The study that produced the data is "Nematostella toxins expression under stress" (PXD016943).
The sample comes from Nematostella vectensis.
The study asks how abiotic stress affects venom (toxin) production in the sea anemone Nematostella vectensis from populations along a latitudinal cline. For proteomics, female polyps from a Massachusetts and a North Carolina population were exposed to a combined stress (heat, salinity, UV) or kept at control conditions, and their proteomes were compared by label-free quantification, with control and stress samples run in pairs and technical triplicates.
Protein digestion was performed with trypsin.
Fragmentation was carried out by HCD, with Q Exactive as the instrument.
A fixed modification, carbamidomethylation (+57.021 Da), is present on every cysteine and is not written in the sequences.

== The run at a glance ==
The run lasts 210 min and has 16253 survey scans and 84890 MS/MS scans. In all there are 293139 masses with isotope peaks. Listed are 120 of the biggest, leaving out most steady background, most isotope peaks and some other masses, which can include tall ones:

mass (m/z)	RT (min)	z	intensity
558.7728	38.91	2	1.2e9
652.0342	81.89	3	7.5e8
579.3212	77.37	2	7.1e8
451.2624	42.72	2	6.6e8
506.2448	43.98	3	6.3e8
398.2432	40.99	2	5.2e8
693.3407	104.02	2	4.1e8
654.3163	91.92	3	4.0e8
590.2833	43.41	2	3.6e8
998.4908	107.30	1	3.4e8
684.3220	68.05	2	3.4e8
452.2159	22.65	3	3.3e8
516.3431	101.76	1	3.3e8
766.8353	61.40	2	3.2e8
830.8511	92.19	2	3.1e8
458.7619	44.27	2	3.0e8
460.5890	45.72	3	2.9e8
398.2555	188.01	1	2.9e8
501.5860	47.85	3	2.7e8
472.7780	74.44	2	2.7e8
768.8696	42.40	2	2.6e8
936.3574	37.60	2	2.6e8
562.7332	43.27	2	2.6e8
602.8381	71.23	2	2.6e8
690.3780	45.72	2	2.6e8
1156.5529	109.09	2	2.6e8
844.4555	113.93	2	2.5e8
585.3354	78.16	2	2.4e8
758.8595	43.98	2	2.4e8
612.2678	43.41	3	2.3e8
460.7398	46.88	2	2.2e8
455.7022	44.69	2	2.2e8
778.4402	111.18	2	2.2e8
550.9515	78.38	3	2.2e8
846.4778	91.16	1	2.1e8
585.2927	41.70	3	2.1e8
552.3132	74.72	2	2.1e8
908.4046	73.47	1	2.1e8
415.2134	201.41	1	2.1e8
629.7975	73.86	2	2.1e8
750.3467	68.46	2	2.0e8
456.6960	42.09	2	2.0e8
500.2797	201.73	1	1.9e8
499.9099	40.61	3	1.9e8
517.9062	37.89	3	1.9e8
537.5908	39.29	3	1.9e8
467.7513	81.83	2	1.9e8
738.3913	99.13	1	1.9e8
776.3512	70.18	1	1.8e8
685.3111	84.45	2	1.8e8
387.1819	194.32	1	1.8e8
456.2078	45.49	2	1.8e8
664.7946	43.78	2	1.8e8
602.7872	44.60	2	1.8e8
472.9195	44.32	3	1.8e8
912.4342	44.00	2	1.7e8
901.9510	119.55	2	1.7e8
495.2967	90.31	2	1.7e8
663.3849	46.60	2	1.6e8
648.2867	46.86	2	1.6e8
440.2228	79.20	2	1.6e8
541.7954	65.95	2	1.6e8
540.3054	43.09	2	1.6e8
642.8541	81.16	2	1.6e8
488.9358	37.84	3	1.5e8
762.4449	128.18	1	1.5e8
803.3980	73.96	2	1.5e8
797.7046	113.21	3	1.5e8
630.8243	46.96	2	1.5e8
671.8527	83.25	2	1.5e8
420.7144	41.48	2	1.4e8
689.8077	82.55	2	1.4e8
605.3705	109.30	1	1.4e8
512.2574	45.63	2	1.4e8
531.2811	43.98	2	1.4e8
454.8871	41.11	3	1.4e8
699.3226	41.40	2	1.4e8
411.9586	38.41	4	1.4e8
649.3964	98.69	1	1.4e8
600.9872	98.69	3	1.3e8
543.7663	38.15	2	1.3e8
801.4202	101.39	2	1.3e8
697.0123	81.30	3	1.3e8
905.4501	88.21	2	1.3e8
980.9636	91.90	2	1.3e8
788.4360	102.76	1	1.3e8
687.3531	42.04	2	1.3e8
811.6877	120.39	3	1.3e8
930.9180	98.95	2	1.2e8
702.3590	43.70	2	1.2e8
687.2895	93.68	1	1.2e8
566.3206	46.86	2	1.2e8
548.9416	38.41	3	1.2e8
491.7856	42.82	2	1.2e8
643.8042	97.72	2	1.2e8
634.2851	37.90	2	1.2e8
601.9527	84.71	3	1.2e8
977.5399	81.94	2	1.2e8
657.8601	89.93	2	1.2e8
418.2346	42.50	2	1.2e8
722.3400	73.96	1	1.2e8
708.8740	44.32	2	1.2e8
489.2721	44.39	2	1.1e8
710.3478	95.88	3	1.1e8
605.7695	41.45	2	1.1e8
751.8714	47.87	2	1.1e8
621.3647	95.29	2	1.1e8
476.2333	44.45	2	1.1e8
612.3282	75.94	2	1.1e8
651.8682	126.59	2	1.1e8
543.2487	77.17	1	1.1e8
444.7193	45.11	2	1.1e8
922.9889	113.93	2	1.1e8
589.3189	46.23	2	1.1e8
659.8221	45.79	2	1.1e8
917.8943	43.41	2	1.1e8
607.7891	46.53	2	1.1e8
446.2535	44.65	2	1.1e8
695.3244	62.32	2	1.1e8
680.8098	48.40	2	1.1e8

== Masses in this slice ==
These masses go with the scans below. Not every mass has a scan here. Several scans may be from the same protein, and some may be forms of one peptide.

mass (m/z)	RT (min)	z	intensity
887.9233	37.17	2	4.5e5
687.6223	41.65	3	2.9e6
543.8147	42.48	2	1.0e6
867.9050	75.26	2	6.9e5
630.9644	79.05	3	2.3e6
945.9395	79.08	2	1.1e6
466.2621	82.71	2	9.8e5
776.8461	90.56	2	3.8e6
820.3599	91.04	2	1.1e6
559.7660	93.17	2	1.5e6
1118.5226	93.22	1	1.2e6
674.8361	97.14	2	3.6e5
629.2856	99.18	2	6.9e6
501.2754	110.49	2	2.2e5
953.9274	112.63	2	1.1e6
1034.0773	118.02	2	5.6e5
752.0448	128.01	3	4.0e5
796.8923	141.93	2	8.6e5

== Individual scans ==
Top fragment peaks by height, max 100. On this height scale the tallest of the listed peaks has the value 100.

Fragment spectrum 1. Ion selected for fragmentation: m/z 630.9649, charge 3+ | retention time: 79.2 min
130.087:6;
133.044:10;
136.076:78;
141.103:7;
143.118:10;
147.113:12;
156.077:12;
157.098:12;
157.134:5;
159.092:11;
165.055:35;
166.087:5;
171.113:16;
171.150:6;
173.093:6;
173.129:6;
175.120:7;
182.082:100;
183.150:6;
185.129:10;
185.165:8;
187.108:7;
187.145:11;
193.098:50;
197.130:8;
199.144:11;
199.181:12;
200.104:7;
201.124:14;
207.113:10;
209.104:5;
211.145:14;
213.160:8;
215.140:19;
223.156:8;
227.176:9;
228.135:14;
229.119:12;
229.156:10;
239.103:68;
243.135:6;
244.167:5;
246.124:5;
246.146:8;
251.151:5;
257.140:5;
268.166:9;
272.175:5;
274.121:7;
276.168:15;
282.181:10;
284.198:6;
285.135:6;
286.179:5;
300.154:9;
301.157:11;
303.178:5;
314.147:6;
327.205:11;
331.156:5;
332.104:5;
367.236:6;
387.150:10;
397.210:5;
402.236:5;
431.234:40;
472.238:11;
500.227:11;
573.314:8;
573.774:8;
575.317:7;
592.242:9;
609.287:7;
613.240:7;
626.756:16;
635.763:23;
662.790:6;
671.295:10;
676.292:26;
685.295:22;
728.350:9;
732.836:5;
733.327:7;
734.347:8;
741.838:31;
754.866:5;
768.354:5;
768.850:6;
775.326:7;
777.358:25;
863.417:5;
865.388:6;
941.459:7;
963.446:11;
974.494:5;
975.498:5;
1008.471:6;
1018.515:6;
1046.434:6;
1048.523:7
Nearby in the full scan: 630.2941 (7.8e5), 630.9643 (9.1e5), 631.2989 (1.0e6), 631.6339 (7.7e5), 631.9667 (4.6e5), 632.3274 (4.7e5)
ID: CGNKNEDLDHSVLAVGY [confident]
Source protein: Counting factor associated protein D (NEMVEDRAFT_v1g185623, A7S4P4)
Matched peaks: 182.08 y1, 239.10 y2, 332.10 b3, 1046.43 b9, 592.24 b10^2+, 635.76 b11^2+, 685.30 b12^2+, 741.84 b13^2+, 777.36 b14^2+, 626.76 b11-H2O^2+, 676.29 b12-H2O^2+, 732.84 b13-H2O^2+, 733.33 b13-NH3^2+, 768.35 b14-H2O^2+, 768.85 b14-NH3^2+, 133.04 a1, 228.14 internal-AVG, 284.20 internal-VLA, 136.08 Y immonium

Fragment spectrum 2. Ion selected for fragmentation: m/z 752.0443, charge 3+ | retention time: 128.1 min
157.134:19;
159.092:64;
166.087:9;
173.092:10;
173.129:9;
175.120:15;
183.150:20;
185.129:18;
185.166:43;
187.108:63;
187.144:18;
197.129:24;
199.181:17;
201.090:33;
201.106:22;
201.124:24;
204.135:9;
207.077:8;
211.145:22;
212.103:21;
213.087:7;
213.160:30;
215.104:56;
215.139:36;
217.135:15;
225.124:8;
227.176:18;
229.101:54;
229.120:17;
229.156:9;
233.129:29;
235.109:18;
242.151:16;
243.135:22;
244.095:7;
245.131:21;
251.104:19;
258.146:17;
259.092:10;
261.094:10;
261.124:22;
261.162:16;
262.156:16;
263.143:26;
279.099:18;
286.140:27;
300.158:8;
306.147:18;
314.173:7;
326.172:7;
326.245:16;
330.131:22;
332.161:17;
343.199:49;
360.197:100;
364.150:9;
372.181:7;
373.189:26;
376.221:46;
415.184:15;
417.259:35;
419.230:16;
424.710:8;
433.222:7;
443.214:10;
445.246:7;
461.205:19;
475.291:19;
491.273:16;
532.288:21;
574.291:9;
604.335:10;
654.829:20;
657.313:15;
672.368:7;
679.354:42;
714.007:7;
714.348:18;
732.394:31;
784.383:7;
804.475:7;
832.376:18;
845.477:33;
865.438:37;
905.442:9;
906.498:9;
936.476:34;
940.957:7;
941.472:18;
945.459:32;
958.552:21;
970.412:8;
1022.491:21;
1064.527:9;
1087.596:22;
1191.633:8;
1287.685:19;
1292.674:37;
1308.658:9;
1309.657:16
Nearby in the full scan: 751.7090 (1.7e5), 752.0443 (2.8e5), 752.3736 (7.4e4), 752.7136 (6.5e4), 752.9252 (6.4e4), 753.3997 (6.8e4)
ID: LPYAEIEEPFQAWFDGGRK via the M+1 peak [confident]
Source protein: Counting factor associated protein D (NEMVEDRAFT_v1g185623, A7S4P4)
Matched peaks: 417.26 y4, 532.29 y5, 679.35 y6, 865.44 y7, 433.22 y7^2+, 936.48 y8, 1064.53 y9, 1308.66 y11, 654.83 y11^2+, 211.15 b2, 445.25 b4, 574.29 b5, 945.46 b8, 424.71 y7-NH3^2+, 183.15 a2, 159.09 W immonium, 1309.66 y11 iso1

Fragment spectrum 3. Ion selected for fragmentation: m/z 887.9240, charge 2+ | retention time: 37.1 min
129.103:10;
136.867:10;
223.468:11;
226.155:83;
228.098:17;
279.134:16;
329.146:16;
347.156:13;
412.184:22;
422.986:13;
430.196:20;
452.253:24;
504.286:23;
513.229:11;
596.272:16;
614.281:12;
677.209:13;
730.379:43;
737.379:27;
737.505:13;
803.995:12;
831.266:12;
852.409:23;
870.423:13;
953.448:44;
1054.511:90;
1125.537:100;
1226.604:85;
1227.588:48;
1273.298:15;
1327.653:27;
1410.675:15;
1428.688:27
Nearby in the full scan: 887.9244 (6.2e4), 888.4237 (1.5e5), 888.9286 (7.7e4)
ID: SSATTTTATTDSTTSSVR [fairly confident]
Source protein: Uncharacterized protein (NEMVEDRAFT_v1g241438, A7RXV9)
Matched peaks: 737.38 y7, 852.41 y8, 953.45 y9, 1054.51 y10, 1125.54 y11, 1226.60 y12, 1327.65 y13, 1428.69 y14, 347.16 b4, 1410.68 y14-H2O, 228.10 b3-H2O, 329.15 b4-H2O, 430.20 b5-H2O

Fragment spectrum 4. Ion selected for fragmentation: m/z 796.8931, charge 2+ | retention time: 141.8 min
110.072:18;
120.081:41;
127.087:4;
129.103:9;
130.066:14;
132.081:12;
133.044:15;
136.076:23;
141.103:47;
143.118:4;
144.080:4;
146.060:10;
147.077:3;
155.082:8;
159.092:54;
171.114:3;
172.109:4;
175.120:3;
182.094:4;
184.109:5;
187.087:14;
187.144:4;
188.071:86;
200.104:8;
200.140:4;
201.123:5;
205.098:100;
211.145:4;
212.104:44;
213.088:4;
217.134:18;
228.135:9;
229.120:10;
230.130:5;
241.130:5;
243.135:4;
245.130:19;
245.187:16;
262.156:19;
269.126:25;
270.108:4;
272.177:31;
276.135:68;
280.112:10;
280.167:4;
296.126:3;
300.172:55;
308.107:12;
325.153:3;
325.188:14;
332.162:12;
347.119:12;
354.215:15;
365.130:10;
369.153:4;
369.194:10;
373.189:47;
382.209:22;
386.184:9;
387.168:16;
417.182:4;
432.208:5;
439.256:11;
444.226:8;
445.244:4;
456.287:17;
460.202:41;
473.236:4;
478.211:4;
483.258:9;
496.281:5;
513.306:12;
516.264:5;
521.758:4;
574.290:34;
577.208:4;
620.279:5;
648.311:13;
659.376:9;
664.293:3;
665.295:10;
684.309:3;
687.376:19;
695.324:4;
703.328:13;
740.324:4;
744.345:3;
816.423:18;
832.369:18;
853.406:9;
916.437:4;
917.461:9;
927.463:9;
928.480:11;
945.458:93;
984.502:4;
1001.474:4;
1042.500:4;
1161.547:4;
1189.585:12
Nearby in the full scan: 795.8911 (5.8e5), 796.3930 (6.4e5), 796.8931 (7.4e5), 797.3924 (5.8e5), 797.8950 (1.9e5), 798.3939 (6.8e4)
ID: LPYAEIEEPFQAW [confident]
Source protein: Counting factor associated protein D (NEMVEDRAFT_v1g185623, A7S4P4)
Matched peaks: 205.10 y1, 276.14 y2, 648.31 y5, 211.15 b2, 445.24 b4, 574.29 b5, 687.38 b6, 816.42 b7, 945.46 b8, 1042.50 b9, 1189.59 b10, 187.09 y1-H2O, 386.18 y3-H2O, 387.17 y3-NH3, 1001.47 y8-H2O, 927.46 b8-H2O, 659.38 a6, 917.46 a8, 332.16 internal-PYA, 373.19 internal-PFQ, 444.23 internal-PFQA, 703.33 internal-PYAEIE, 120.08 F immonium, 136.08 Y immonium, 159.09 W immonium

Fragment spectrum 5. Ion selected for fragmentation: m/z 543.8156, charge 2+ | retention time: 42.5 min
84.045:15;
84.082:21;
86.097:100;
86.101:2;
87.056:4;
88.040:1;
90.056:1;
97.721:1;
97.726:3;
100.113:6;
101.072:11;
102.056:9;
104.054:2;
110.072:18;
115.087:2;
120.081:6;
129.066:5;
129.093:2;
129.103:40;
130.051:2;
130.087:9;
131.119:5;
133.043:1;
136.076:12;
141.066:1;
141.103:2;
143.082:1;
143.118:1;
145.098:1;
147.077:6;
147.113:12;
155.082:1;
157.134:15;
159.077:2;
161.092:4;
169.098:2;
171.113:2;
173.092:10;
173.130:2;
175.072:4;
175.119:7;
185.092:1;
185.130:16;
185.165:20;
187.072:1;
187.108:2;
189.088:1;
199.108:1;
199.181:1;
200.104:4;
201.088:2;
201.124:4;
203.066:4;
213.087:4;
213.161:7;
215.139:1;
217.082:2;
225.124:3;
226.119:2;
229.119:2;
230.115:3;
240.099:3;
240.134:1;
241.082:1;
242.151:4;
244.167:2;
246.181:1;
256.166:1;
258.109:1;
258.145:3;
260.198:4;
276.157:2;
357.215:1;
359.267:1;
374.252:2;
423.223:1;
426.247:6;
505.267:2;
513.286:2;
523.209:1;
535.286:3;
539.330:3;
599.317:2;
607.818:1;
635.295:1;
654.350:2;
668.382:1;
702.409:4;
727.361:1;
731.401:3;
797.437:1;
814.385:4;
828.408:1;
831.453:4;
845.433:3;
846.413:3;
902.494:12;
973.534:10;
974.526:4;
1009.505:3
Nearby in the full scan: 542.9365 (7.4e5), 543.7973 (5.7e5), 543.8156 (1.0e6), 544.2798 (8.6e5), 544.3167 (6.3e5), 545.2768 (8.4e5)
ID: IAAENQTLVK [confident]
Source protein: Uncharacterized protein (NEMVEDRAFT_v1g88221, A7RNI7)
Matched peaks: 147.11 y1, 246.18 y2, 359.27 y3, 702.41 y6, 831.45 y7, 902.49 y8, 973.53 y9, 185.13 b2, 256.17 b3, 129.10 y1-H2O, 130.09 y1-NH3, 157.13 a2, 84.05 E-H2O immonium, 84.08 K-NH3 immonium, 86.10 L/I immonium, 87.06 N immonium, 101.07 Q immonium, 102.06 E immonium

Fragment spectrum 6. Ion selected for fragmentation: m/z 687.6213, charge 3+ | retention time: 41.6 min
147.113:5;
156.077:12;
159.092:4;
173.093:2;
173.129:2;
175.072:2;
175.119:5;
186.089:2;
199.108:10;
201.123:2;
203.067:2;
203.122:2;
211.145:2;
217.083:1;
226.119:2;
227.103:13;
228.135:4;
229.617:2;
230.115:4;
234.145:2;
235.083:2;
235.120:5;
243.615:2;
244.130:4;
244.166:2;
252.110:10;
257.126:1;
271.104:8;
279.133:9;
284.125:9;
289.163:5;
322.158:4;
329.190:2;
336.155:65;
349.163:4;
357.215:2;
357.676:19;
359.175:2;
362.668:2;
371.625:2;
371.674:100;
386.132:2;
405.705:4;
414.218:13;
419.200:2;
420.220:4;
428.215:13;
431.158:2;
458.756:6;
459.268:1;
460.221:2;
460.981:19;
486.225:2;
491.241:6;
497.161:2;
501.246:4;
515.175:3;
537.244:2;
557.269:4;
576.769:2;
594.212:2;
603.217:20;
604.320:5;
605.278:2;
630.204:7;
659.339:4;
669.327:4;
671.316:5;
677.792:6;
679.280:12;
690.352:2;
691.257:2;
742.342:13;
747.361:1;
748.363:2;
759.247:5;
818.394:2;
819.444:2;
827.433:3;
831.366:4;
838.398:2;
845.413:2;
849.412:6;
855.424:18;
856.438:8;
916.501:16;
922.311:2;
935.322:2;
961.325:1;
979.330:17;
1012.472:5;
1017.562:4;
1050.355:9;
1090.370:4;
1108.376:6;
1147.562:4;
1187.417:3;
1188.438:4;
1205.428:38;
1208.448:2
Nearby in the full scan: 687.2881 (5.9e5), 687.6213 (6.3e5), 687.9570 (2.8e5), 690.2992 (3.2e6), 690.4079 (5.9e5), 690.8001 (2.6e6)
ID: none found

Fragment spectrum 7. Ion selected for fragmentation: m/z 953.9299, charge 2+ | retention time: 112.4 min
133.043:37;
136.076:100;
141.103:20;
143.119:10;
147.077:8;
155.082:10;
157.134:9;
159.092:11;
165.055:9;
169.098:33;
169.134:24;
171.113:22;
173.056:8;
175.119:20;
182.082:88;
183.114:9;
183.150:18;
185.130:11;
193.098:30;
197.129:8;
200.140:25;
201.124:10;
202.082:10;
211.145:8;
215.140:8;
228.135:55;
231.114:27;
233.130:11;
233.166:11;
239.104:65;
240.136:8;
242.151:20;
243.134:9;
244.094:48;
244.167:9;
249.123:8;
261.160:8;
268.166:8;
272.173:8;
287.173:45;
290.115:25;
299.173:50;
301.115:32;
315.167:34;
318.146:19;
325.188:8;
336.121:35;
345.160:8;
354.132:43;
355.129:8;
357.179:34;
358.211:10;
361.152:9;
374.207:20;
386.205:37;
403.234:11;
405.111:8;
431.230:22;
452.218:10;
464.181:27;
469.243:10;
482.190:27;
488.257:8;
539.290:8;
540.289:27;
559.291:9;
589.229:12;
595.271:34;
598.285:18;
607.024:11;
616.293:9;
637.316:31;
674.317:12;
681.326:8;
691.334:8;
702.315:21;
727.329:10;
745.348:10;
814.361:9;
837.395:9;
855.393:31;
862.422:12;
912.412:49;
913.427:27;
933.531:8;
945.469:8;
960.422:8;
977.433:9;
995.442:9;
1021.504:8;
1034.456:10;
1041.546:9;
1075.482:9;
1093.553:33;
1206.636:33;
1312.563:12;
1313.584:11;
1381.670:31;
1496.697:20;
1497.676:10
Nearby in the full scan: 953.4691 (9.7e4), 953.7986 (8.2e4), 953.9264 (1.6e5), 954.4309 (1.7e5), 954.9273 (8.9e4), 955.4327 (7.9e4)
ID: SGGIATEESYGPYLGADGY [confident]
Source protein: Counting factor associated protein D (NEMVEDRAFT_v1g185623, A7S4P4)
Matched peaks: 182.08 y1, 239.10 y2, 354.13 y3, 482.19 y5, 595.27 y6, 855.39 y8, 912.41 y9, 1075.48 y10, 202.08 b3, 315.17 b4, 386.21 b5, 616.29 b7, 745.35 b8, 995.44 b10, 1312.56 b13, 336.12 y3-H2O, 464.18 y5-H2O, 469.24 b6-H2O, 598.29 b7-H2O, 727.33 b8-H2O, 814.36 b9-H2O, 977.43 b10-H2O, 1034.46 b11-H2O, 287.17 a4, 358.21 a5, 228.14 internal-GGI, 242.15 internal-GIA, 244.09 internal-GAD, 299.17 internal-GGIA, 301.12 internal-GADG, 318.15 internal-YGP, 357.18 internal-LGAD, 374.21 internal-PYL, 431.23 internal-GPYL, 136.08 Y immonium

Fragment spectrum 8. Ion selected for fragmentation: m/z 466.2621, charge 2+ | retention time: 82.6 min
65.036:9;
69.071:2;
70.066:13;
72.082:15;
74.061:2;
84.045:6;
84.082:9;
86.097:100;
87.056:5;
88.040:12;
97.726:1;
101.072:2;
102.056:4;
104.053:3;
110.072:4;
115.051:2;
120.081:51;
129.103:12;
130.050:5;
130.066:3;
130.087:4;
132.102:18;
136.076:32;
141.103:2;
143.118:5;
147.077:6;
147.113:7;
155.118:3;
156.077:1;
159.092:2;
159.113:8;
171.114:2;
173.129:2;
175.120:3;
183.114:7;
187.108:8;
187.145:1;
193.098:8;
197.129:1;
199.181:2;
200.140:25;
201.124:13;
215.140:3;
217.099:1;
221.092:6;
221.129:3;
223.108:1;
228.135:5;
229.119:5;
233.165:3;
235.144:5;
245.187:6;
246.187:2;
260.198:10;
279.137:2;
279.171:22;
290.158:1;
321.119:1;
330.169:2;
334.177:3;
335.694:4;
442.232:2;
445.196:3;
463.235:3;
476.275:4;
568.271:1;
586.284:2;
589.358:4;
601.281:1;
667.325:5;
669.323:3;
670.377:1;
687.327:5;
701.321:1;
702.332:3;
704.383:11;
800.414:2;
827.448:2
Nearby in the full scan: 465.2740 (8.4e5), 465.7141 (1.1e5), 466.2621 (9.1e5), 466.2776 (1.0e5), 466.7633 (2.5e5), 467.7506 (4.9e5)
ID: NLDISELK [tentative]; alternatively NLDLTDLK [doubtful]
Different peptides fit this precursor.
Matched peaks for the leading candidate: 147.11 y1, 260.20 y2, 476.28 y4, 589.36 y5, 704.38 y6, 228.14 b2, 129.10 y1-H2O, 130.09 y1-NH3, 87.06 a1, 200.14 a2, 330.17 internal-ISE, 445.20 internal-DISE, 84.05 E-H2O immonium, 84.08 K-NH3 immonium, 86.10 L/I immonium, 88.04 D immonium, 102.06 E immonium

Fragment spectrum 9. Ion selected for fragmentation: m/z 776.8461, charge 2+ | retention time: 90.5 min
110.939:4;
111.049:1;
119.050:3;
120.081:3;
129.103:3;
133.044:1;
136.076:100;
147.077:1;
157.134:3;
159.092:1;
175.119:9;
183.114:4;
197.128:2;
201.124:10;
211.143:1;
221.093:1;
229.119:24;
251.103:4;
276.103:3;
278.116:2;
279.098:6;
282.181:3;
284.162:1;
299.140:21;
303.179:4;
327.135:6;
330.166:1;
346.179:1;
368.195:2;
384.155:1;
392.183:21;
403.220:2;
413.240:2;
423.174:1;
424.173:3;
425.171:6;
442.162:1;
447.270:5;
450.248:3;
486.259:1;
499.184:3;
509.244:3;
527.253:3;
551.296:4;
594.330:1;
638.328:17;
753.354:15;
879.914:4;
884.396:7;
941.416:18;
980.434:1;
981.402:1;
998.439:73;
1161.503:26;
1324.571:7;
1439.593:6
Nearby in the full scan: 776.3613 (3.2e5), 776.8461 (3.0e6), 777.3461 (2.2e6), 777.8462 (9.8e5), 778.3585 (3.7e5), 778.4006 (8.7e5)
ID: IDYYGGMDSTFQR [confident]
Source protein: Counting factor associated protein D (NEMVEDRAFT_v1g185623, A7S4P4)
Matched peaks: 175.12 y1, 303.18 y2, 450.25 y3, 551.30 y4, 638.33 y5, 753.35 y6, 884.40 y7, 941.42 y8, 998.44 y9, 1161.50 y10, 1324.57 y11, 1439.59 y12, 229.12 b2, 392.18 b3, 980.43 y9-H2O, 201.12 a2, 221.09 internal-YG, 251.10 internal-DY-CO, 278.12 internal-YGG, 279.10 internal-DY, 299.14 internal-YY-CO, 327.14 internal-YY, 384.16 internal-YYG, 442.16 internal-DYY, 499.18 internal-DYYG, 120.08 F immonium, 136.08 Y immonium

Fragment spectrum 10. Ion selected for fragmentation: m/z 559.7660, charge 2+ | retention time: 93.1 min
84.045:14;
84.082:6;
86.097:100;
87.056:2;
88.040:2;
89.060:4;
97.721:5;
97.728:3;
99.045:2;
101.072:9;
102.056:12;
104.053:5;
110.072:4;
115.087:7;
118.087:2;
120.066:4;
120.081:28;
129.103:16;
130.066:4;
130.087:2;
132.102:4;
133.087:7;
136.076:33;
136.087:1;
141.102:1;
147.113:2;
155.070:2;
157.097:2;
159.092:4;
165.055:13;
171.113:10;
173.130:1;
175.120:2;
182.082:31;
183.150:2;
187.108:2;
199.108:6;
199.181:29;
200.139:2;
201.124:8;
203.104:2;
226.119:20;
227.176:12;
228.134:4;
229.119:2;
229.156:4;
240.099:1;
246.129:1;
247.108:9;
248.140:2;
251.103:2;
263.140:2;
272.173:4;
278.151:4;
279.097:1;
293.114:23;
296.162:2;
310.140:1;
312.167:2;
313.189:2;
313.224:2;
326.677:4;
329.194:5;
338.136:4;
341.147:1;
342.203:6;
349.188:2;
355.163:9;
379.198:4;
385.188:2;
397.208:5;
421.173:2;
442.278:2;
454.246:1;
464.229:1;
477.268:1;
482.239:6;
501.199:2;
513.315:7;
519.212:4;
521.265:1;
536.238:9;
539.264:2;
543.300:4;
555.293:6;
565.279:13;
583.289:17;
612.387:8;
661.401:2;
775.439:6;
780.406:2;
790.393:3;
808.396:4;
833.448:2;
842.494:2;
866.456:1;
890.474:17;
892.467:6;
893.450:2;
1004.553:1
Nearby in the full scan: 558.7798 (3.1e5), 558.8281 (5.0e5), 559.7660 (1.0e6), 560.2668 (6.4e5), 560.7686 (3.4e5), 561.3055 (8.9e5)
ID: TPPTWPQEY [confident]
Source protein: Counting factor associated protein D (NEMVEDRAFT_v1g185623, A7S4P4)
Matched peaks: 182.08 y1, 536.24 y4, 199.11 b2, 296.16 b3, 397.21 b4, 583.29 b5, 808.40 b7, 293.11 y2-H2O, 421.17 y3-H2O, 519.21 y4-NH3, 278.15 b3-H2O, 379.20 b4-H2O, 565.28 b5-H2O, 790.39 b7-H2O, 171.11 a2, 555.29 a5, 780.41 a7, 355.16 internal-PQE, 385.19 internal-PTW, 482.24 internal-PPTW, 84.05 E-H2O immonium, 101.07 Q immonium, 102.06 E immonium, 136.08 Y immonium, 159.09 W immonium

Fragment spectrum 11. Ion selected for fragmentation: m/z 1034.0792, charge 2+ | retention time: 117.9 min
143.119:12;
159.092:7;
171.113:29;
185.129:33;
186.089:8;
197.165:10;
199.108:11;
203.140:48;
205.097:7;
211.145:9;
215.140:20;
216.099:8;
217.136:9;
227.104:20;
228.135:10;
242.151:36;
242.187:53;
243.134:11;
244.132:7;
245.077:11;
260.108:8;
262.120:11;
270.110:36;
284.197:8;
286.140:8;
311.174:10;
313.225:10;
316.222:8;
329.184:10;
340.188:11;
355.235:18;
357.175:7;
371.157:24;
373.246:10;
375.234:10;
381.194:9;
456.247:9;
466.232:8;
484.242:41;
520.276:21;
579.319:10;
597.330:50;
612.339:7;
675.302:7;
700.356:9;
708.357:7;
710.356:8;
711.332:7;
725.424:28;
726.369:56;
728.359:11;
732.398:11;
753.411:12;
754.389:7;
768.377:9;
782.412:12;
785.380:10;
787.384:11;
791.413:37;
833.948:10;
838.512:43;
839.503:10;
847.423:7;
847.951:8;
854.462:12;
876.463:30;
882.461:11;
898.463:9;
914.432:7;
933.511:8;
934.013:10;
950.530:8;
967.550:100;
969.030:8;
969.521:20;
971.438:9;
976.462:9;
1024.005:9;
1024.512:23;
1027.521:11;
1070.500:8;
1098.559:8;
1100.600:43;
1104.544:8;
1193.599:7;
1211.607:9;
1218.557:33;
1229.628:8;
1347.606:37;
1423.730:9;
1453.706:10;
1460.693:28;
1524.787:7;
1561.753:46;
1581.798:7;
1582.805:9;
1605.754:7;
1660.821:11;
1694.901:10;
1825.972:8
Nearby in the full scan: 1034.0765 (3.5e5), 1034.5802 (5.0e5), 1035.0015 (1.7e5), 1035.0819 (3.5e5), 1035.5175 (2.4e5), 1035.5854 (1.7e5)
ID: LKPGDTLIEPTSGNTGIGLAL [confident]
Source protein: Cystathionine beta-synthase (NEMVEDRAFT_v1g204029, A7RYI9)
Matched peaks: 203.14 y2, 316.22 y3, 373.25 y4, 1100.60 y12, 1229.63 y13, 1825.97 y19, 242.19 b2, 612.34 b6, 725.42 b7, 838.51 b8, 967.55 b9, 1423.73 b14, 1524.79 b15, 1581.80 b16, 791.41 b16^2+, 1694.90 b17, 847.95 b17^2+, 876.46 b18^2+, 185.13 y2-H2O, 355.24 y4-H2O, 1211.61 y13-H2O, 969.03 y20-NH3^2+, 950.53 b9-NH3, 754.39 b15-NH3^2+, 782.41 b16-H2O^2+, 228.14 internal-GIG, 242.15 internal-GLA, 270.11 internal-PGD, 284.20 internal-IGL, 286.14 internal-PTS, 329.18 internal-TGIG, 340.19 internal-IEP, 371.16 internal-PGDT, 484.24 internal-PGDTL, 597.33 internal-PGDTLI, 1582.81 b16 iso1

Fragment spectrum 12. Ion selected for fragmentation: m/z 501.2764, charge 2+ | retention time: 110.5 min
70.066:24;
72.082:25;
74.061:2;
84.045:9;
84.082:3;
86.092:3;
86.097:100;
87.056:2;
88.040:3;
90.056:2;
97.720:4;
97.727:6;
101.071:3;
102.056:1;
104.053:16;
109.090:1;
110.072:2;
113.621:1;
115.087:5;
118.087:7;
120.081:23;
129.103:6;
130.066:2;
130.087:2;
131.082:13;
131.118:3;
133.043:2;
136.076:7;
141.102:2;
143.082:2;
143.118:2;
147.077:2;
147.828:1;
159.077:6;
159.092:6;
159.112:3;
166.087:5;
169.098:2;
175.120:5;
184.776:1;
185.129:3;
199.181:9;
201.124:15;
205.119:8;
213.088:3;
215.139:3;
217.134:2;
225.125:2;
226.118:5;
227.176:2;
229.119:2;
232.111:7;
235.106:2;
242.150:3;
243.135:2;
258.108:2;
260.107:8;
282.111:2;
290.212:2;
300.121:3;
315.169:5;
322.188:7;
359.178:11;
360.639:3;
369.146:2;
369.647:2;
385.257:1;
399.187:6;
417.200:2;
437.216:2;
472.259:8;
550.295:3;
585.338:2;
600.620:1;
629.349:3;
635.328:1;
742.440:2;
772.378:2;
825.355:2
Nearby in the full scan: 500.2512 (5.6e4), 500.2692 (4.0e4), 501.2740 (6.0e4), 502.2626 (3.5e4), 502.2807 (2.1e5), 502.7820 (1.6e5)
ID: CVVILPDSV [tentative]
Source protein: Cystathionine beta-synthase (NEMVEDRAFT_v1g204029, A7RYI9), if the peptide is right
Matched peaks: 118.09 y1, 205.12 y2, 417.20 y4, 742.44 y7, 260.11 b2, 359.18 b3, 472.26 b4, 585.34 b5, 399.19 y4-H2O, 133.04 a1, 232.11 a2, 199.18 internal-IL-CO, 213.09 internal-PD, 227.18 internal-IL, 282.11 internal-PDS-H2O, 300.12 internal-PDS, 70.07 P immonium, 72.08 V immonium, 86.10 L/I immonium, 88.04 D immonium

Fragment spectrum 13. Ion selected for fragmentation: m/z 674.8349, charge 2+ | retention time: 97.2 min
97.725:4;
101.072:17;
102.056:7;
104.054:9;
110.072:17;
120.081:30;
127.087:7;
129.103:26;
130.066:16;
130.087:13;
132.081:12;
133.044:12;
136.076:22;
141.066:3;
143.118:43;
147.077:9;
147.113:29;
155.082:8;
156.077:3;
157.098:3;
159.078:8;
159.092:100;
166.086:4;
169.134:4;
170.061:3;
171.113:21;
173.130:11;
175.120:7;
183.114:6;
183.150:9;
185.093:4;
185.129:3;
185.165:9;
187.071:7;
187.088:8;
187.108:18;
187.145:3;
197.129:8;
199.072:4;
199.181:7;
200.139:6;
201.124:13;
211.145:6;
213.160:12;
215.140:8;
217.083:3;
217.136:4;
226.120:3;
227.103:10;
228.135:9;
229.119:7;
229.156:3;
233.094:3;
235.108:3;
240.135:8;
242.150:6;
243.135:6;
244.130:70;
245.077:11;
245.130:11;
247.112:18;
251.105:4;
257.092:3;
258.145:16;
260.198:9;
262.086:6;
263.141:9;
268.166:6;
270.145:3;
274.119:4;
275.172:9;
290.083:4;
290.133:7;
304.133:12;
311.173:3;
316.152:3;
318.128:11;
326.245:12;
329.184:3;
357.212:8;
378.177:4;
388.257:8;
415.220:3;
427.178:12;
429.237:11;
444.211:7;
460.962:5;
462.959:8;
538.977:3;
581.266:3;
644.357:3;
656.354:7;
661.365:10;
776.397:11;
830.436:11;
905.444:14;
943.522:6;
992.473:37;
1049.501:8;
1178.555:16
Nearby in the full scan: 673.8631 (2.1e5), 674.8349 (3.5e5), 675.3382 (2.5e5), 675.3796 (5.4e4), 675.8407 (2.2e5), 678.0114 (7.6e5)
ID: AVWSEDSWLQK [confident]
Source protein: Peptidyl-prolyl cis-trans isomerase E (NEMVEDRAFT_v1g168774, A7SBW4)
Matched peaks: 147.11 y1, 275.17 y2, 388.26 y3, 661.37 y5, 776.40 y6, 905.44 y7, 992.47 y8, 1178.56 y9, 171.11 b2, 129.10 y1-H2O, 130.09 y1-NH3, 258.15 y2-NH3, 581.27 y9-NH3^2+, 143.12 a2, 101.07 Q immonium, 102.06 E immonium, 159.09 W immonium

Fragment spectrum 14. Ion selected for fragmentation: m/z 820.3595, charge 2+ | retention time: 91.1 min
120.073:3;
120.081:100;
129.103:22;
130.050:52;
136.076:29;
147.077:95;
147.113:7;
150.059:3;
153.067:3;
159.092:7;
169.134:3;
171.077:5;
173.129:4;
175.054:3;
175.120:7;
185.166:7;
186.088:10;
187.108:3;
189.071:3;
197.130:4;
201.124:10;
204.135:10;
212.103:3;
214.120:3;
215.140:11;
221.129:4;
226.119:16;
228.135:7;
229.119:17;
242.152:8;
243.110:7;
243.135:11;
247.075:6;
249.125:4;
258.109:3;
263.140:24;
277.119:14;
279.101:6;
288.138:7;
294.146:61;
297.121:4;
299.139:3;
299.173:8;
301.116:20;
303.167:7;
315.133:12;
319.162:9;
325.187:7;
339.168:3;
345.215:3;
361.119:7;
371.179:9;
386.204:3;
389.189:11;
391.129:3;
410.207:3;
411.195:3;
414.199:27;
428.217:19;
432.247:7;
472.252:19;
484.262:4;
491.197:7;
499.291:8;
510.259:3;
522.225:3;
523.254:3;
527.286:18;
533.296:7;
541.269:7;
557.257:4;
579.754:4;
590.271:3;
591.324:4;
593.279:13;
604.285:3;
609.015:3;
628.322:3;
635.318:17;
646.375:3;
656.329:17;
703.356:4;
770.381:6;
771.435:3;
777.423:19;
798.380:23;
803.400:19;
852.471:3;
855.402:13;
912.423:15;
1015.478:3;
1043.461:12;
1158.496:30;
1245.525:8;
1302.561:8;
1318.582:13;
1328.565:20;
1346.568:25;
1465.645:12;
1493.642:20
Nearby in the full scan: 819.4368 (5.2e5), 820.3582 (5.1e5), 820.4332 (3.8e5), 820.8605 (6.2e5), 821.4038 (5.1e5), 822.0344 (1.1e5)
ID: SRIDYYGGMDSTFQ [confident]
Source protein: Counting factor associated protein D (NEMVEDRAFT_v1g185623, A7S4P4)
Matched peaks: 147.08 y1, 294.15 y2, 472.25 b4, 635.32 b5, 798.38 b6, 855.40 b7, 912.42 b8, 1043.46 b9, 1158.50 b10, 579.75 b10^2+, 1245.53 b11, 1346.57 b12, 1493.64 b13, 130.05 y1-NH3, 277.12 y2-NH3, 1328.57 b12-H2O, 770.38 a6, 1318.58 a12, 1465.65 a13, 189.07 internal-GM, 201.12 internal-ID-CO, 221.13 internal-TF-CO, 229.12 internal-ID, 247.08 internal-MD, 249.13 internal-TF, 279.10 internal-DY, 361.12 internal-GGMD, 391.13 internal-GMDS, 120.08 F immonium, 136.08 Y immonium

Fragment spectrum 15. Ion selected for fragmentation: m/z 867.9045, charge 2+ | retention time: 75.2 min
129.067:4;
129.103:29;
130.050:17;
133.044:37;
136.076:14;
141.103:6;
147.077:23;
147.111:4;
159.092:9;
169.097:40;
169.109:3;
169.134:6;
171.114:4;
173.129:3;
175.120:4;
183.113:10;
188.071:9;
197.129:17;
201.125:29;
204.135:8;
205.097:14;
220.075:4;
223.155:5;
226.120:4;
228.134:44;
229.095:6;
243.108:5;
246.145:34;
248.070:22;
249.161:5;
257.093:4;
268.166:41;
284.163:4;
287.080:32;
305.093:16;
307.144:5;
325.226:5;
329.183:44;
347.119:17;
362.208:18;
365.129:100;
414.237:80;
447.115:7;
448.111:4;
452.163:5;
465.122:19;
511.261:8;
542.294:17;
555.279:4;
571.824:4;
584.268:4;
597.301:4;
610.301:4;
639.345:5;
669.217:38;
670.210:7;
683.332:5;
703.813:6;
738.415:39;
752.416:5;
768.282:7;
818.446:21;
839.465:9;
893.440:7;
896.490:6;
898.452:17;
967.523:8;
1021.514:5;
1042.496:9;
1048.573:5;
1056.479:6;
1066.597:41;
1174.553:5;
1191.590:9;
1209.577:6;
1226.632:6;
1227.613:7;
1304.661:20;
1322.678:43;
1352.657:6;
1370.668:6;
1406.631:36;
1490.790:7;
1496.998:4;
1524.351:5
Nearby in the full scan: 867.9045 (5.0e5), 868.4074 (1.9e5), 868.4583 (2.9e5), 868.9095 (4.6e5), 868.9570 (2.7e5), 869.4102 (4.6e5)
ID: GAVTPVKDQAVCGSCW [confident]
Source protein: Counting factor associated protein D (NEMVEDRAFT_v1g185623, A7S4P4)
Matched peaks: 205.10 y1, 365.13 y2, 452.16 y3, 669.22 y5, 768.28 y6, 1406.63 y12, 703.81 y12^2+, 129.07 b2, 228.13 b3, 329.18 b4, 896.49 b9, 967.52 b10, 1066.60 b11, 1226.63 b12, 1370.67 b14, 347.12 y2-H2O, 1048.57 b11-H2O, 1209.58 b12-NH3, 1352.66 b14-H2O, 287.08 internal-CGS-H2O, 305.09 internal-CGS, 325.23 internal-PVK, 465.12 internal-CGSC, 639.35 internal-PVKDQA, 133.04 C(cam) immonium, 159.09 W immonium

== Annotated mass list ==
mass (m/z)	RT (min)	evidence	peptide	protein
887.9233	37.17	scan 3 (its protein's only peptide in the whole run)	SSATTTTATTDSTTSSVR	Uncharacterized protein (A7RXV9) (rests on one peptide)
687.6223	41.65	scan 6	not assigned	-
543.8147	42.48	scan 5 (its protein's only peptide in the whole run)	IAAENQTLVK	Uncharacterized protein (A7RNI7) (rests on one peptide)
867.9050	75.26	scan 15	GAVTPVKDQAVCGSCW	Counting factor associated protein D (A7S4P4)
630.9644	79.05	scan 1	CGNKNEDLDHSVLAVGY	Counting factor associated protein D (A7S4P4)
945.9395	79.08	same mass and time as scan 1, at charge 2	CGNKNEDLDHSVLAVGY	Counting factor associated protein D (A7S4P4)
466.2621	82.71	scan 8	NLDISELK (only a guess)	-
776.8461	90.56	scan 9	IDYYGGMDSTFQR	Counting factor associated protein D (A7S4P4)
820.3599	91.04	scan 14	SRIDYYGGMDSTFQ	Counting factor associated protein D (A7S4P4)
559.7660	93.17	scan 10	TPPTWPQEY	Counting factor associated protein D (A7S4P4)
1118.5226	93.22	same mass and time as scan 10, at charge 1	TPPTWPQEY	Counting factor associated protein D (A7S4P4)
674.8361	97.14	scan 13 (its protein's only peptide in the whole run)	AVWSEDSWLQK	Peptidyl-prolyl cis-trans isomerase E (A7SBW4) (rests on one peptide)
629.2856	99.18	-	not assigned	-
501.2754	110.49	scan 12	CVVILPDSV (uncertain)	Cystathionine beta-synthase (A7RYI9), if the peptide is right
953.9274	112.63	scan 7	SGGIATEESYGPYLGADGY	Counting factor associated protein D (A7S4P4)
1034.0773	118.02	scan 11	LKPGDTLIEPTSGNTGIGLAL	Cystathionine beta-synthase (A7RYI9)
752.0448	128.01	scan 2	LPYAEIEEPFQAWFDGGRK via the M+1 peak	Counting factor associated protein D (A7S4P4)
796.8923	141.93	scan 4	LPYAEIEEPFQAW	Counting factor associated protein D (A7S4P4)

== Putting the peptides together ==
- Scans 1, 2, 4, 7, 9, 10, 14 and 15: 8 peptides of Counting factor associated protein D (NEMVEDRAFT_v1g185623, A7S4P4). These scans cover residues 26-34, 42-60, 62-76, 339-354, 408-426 and 486-502 of its 548 residues.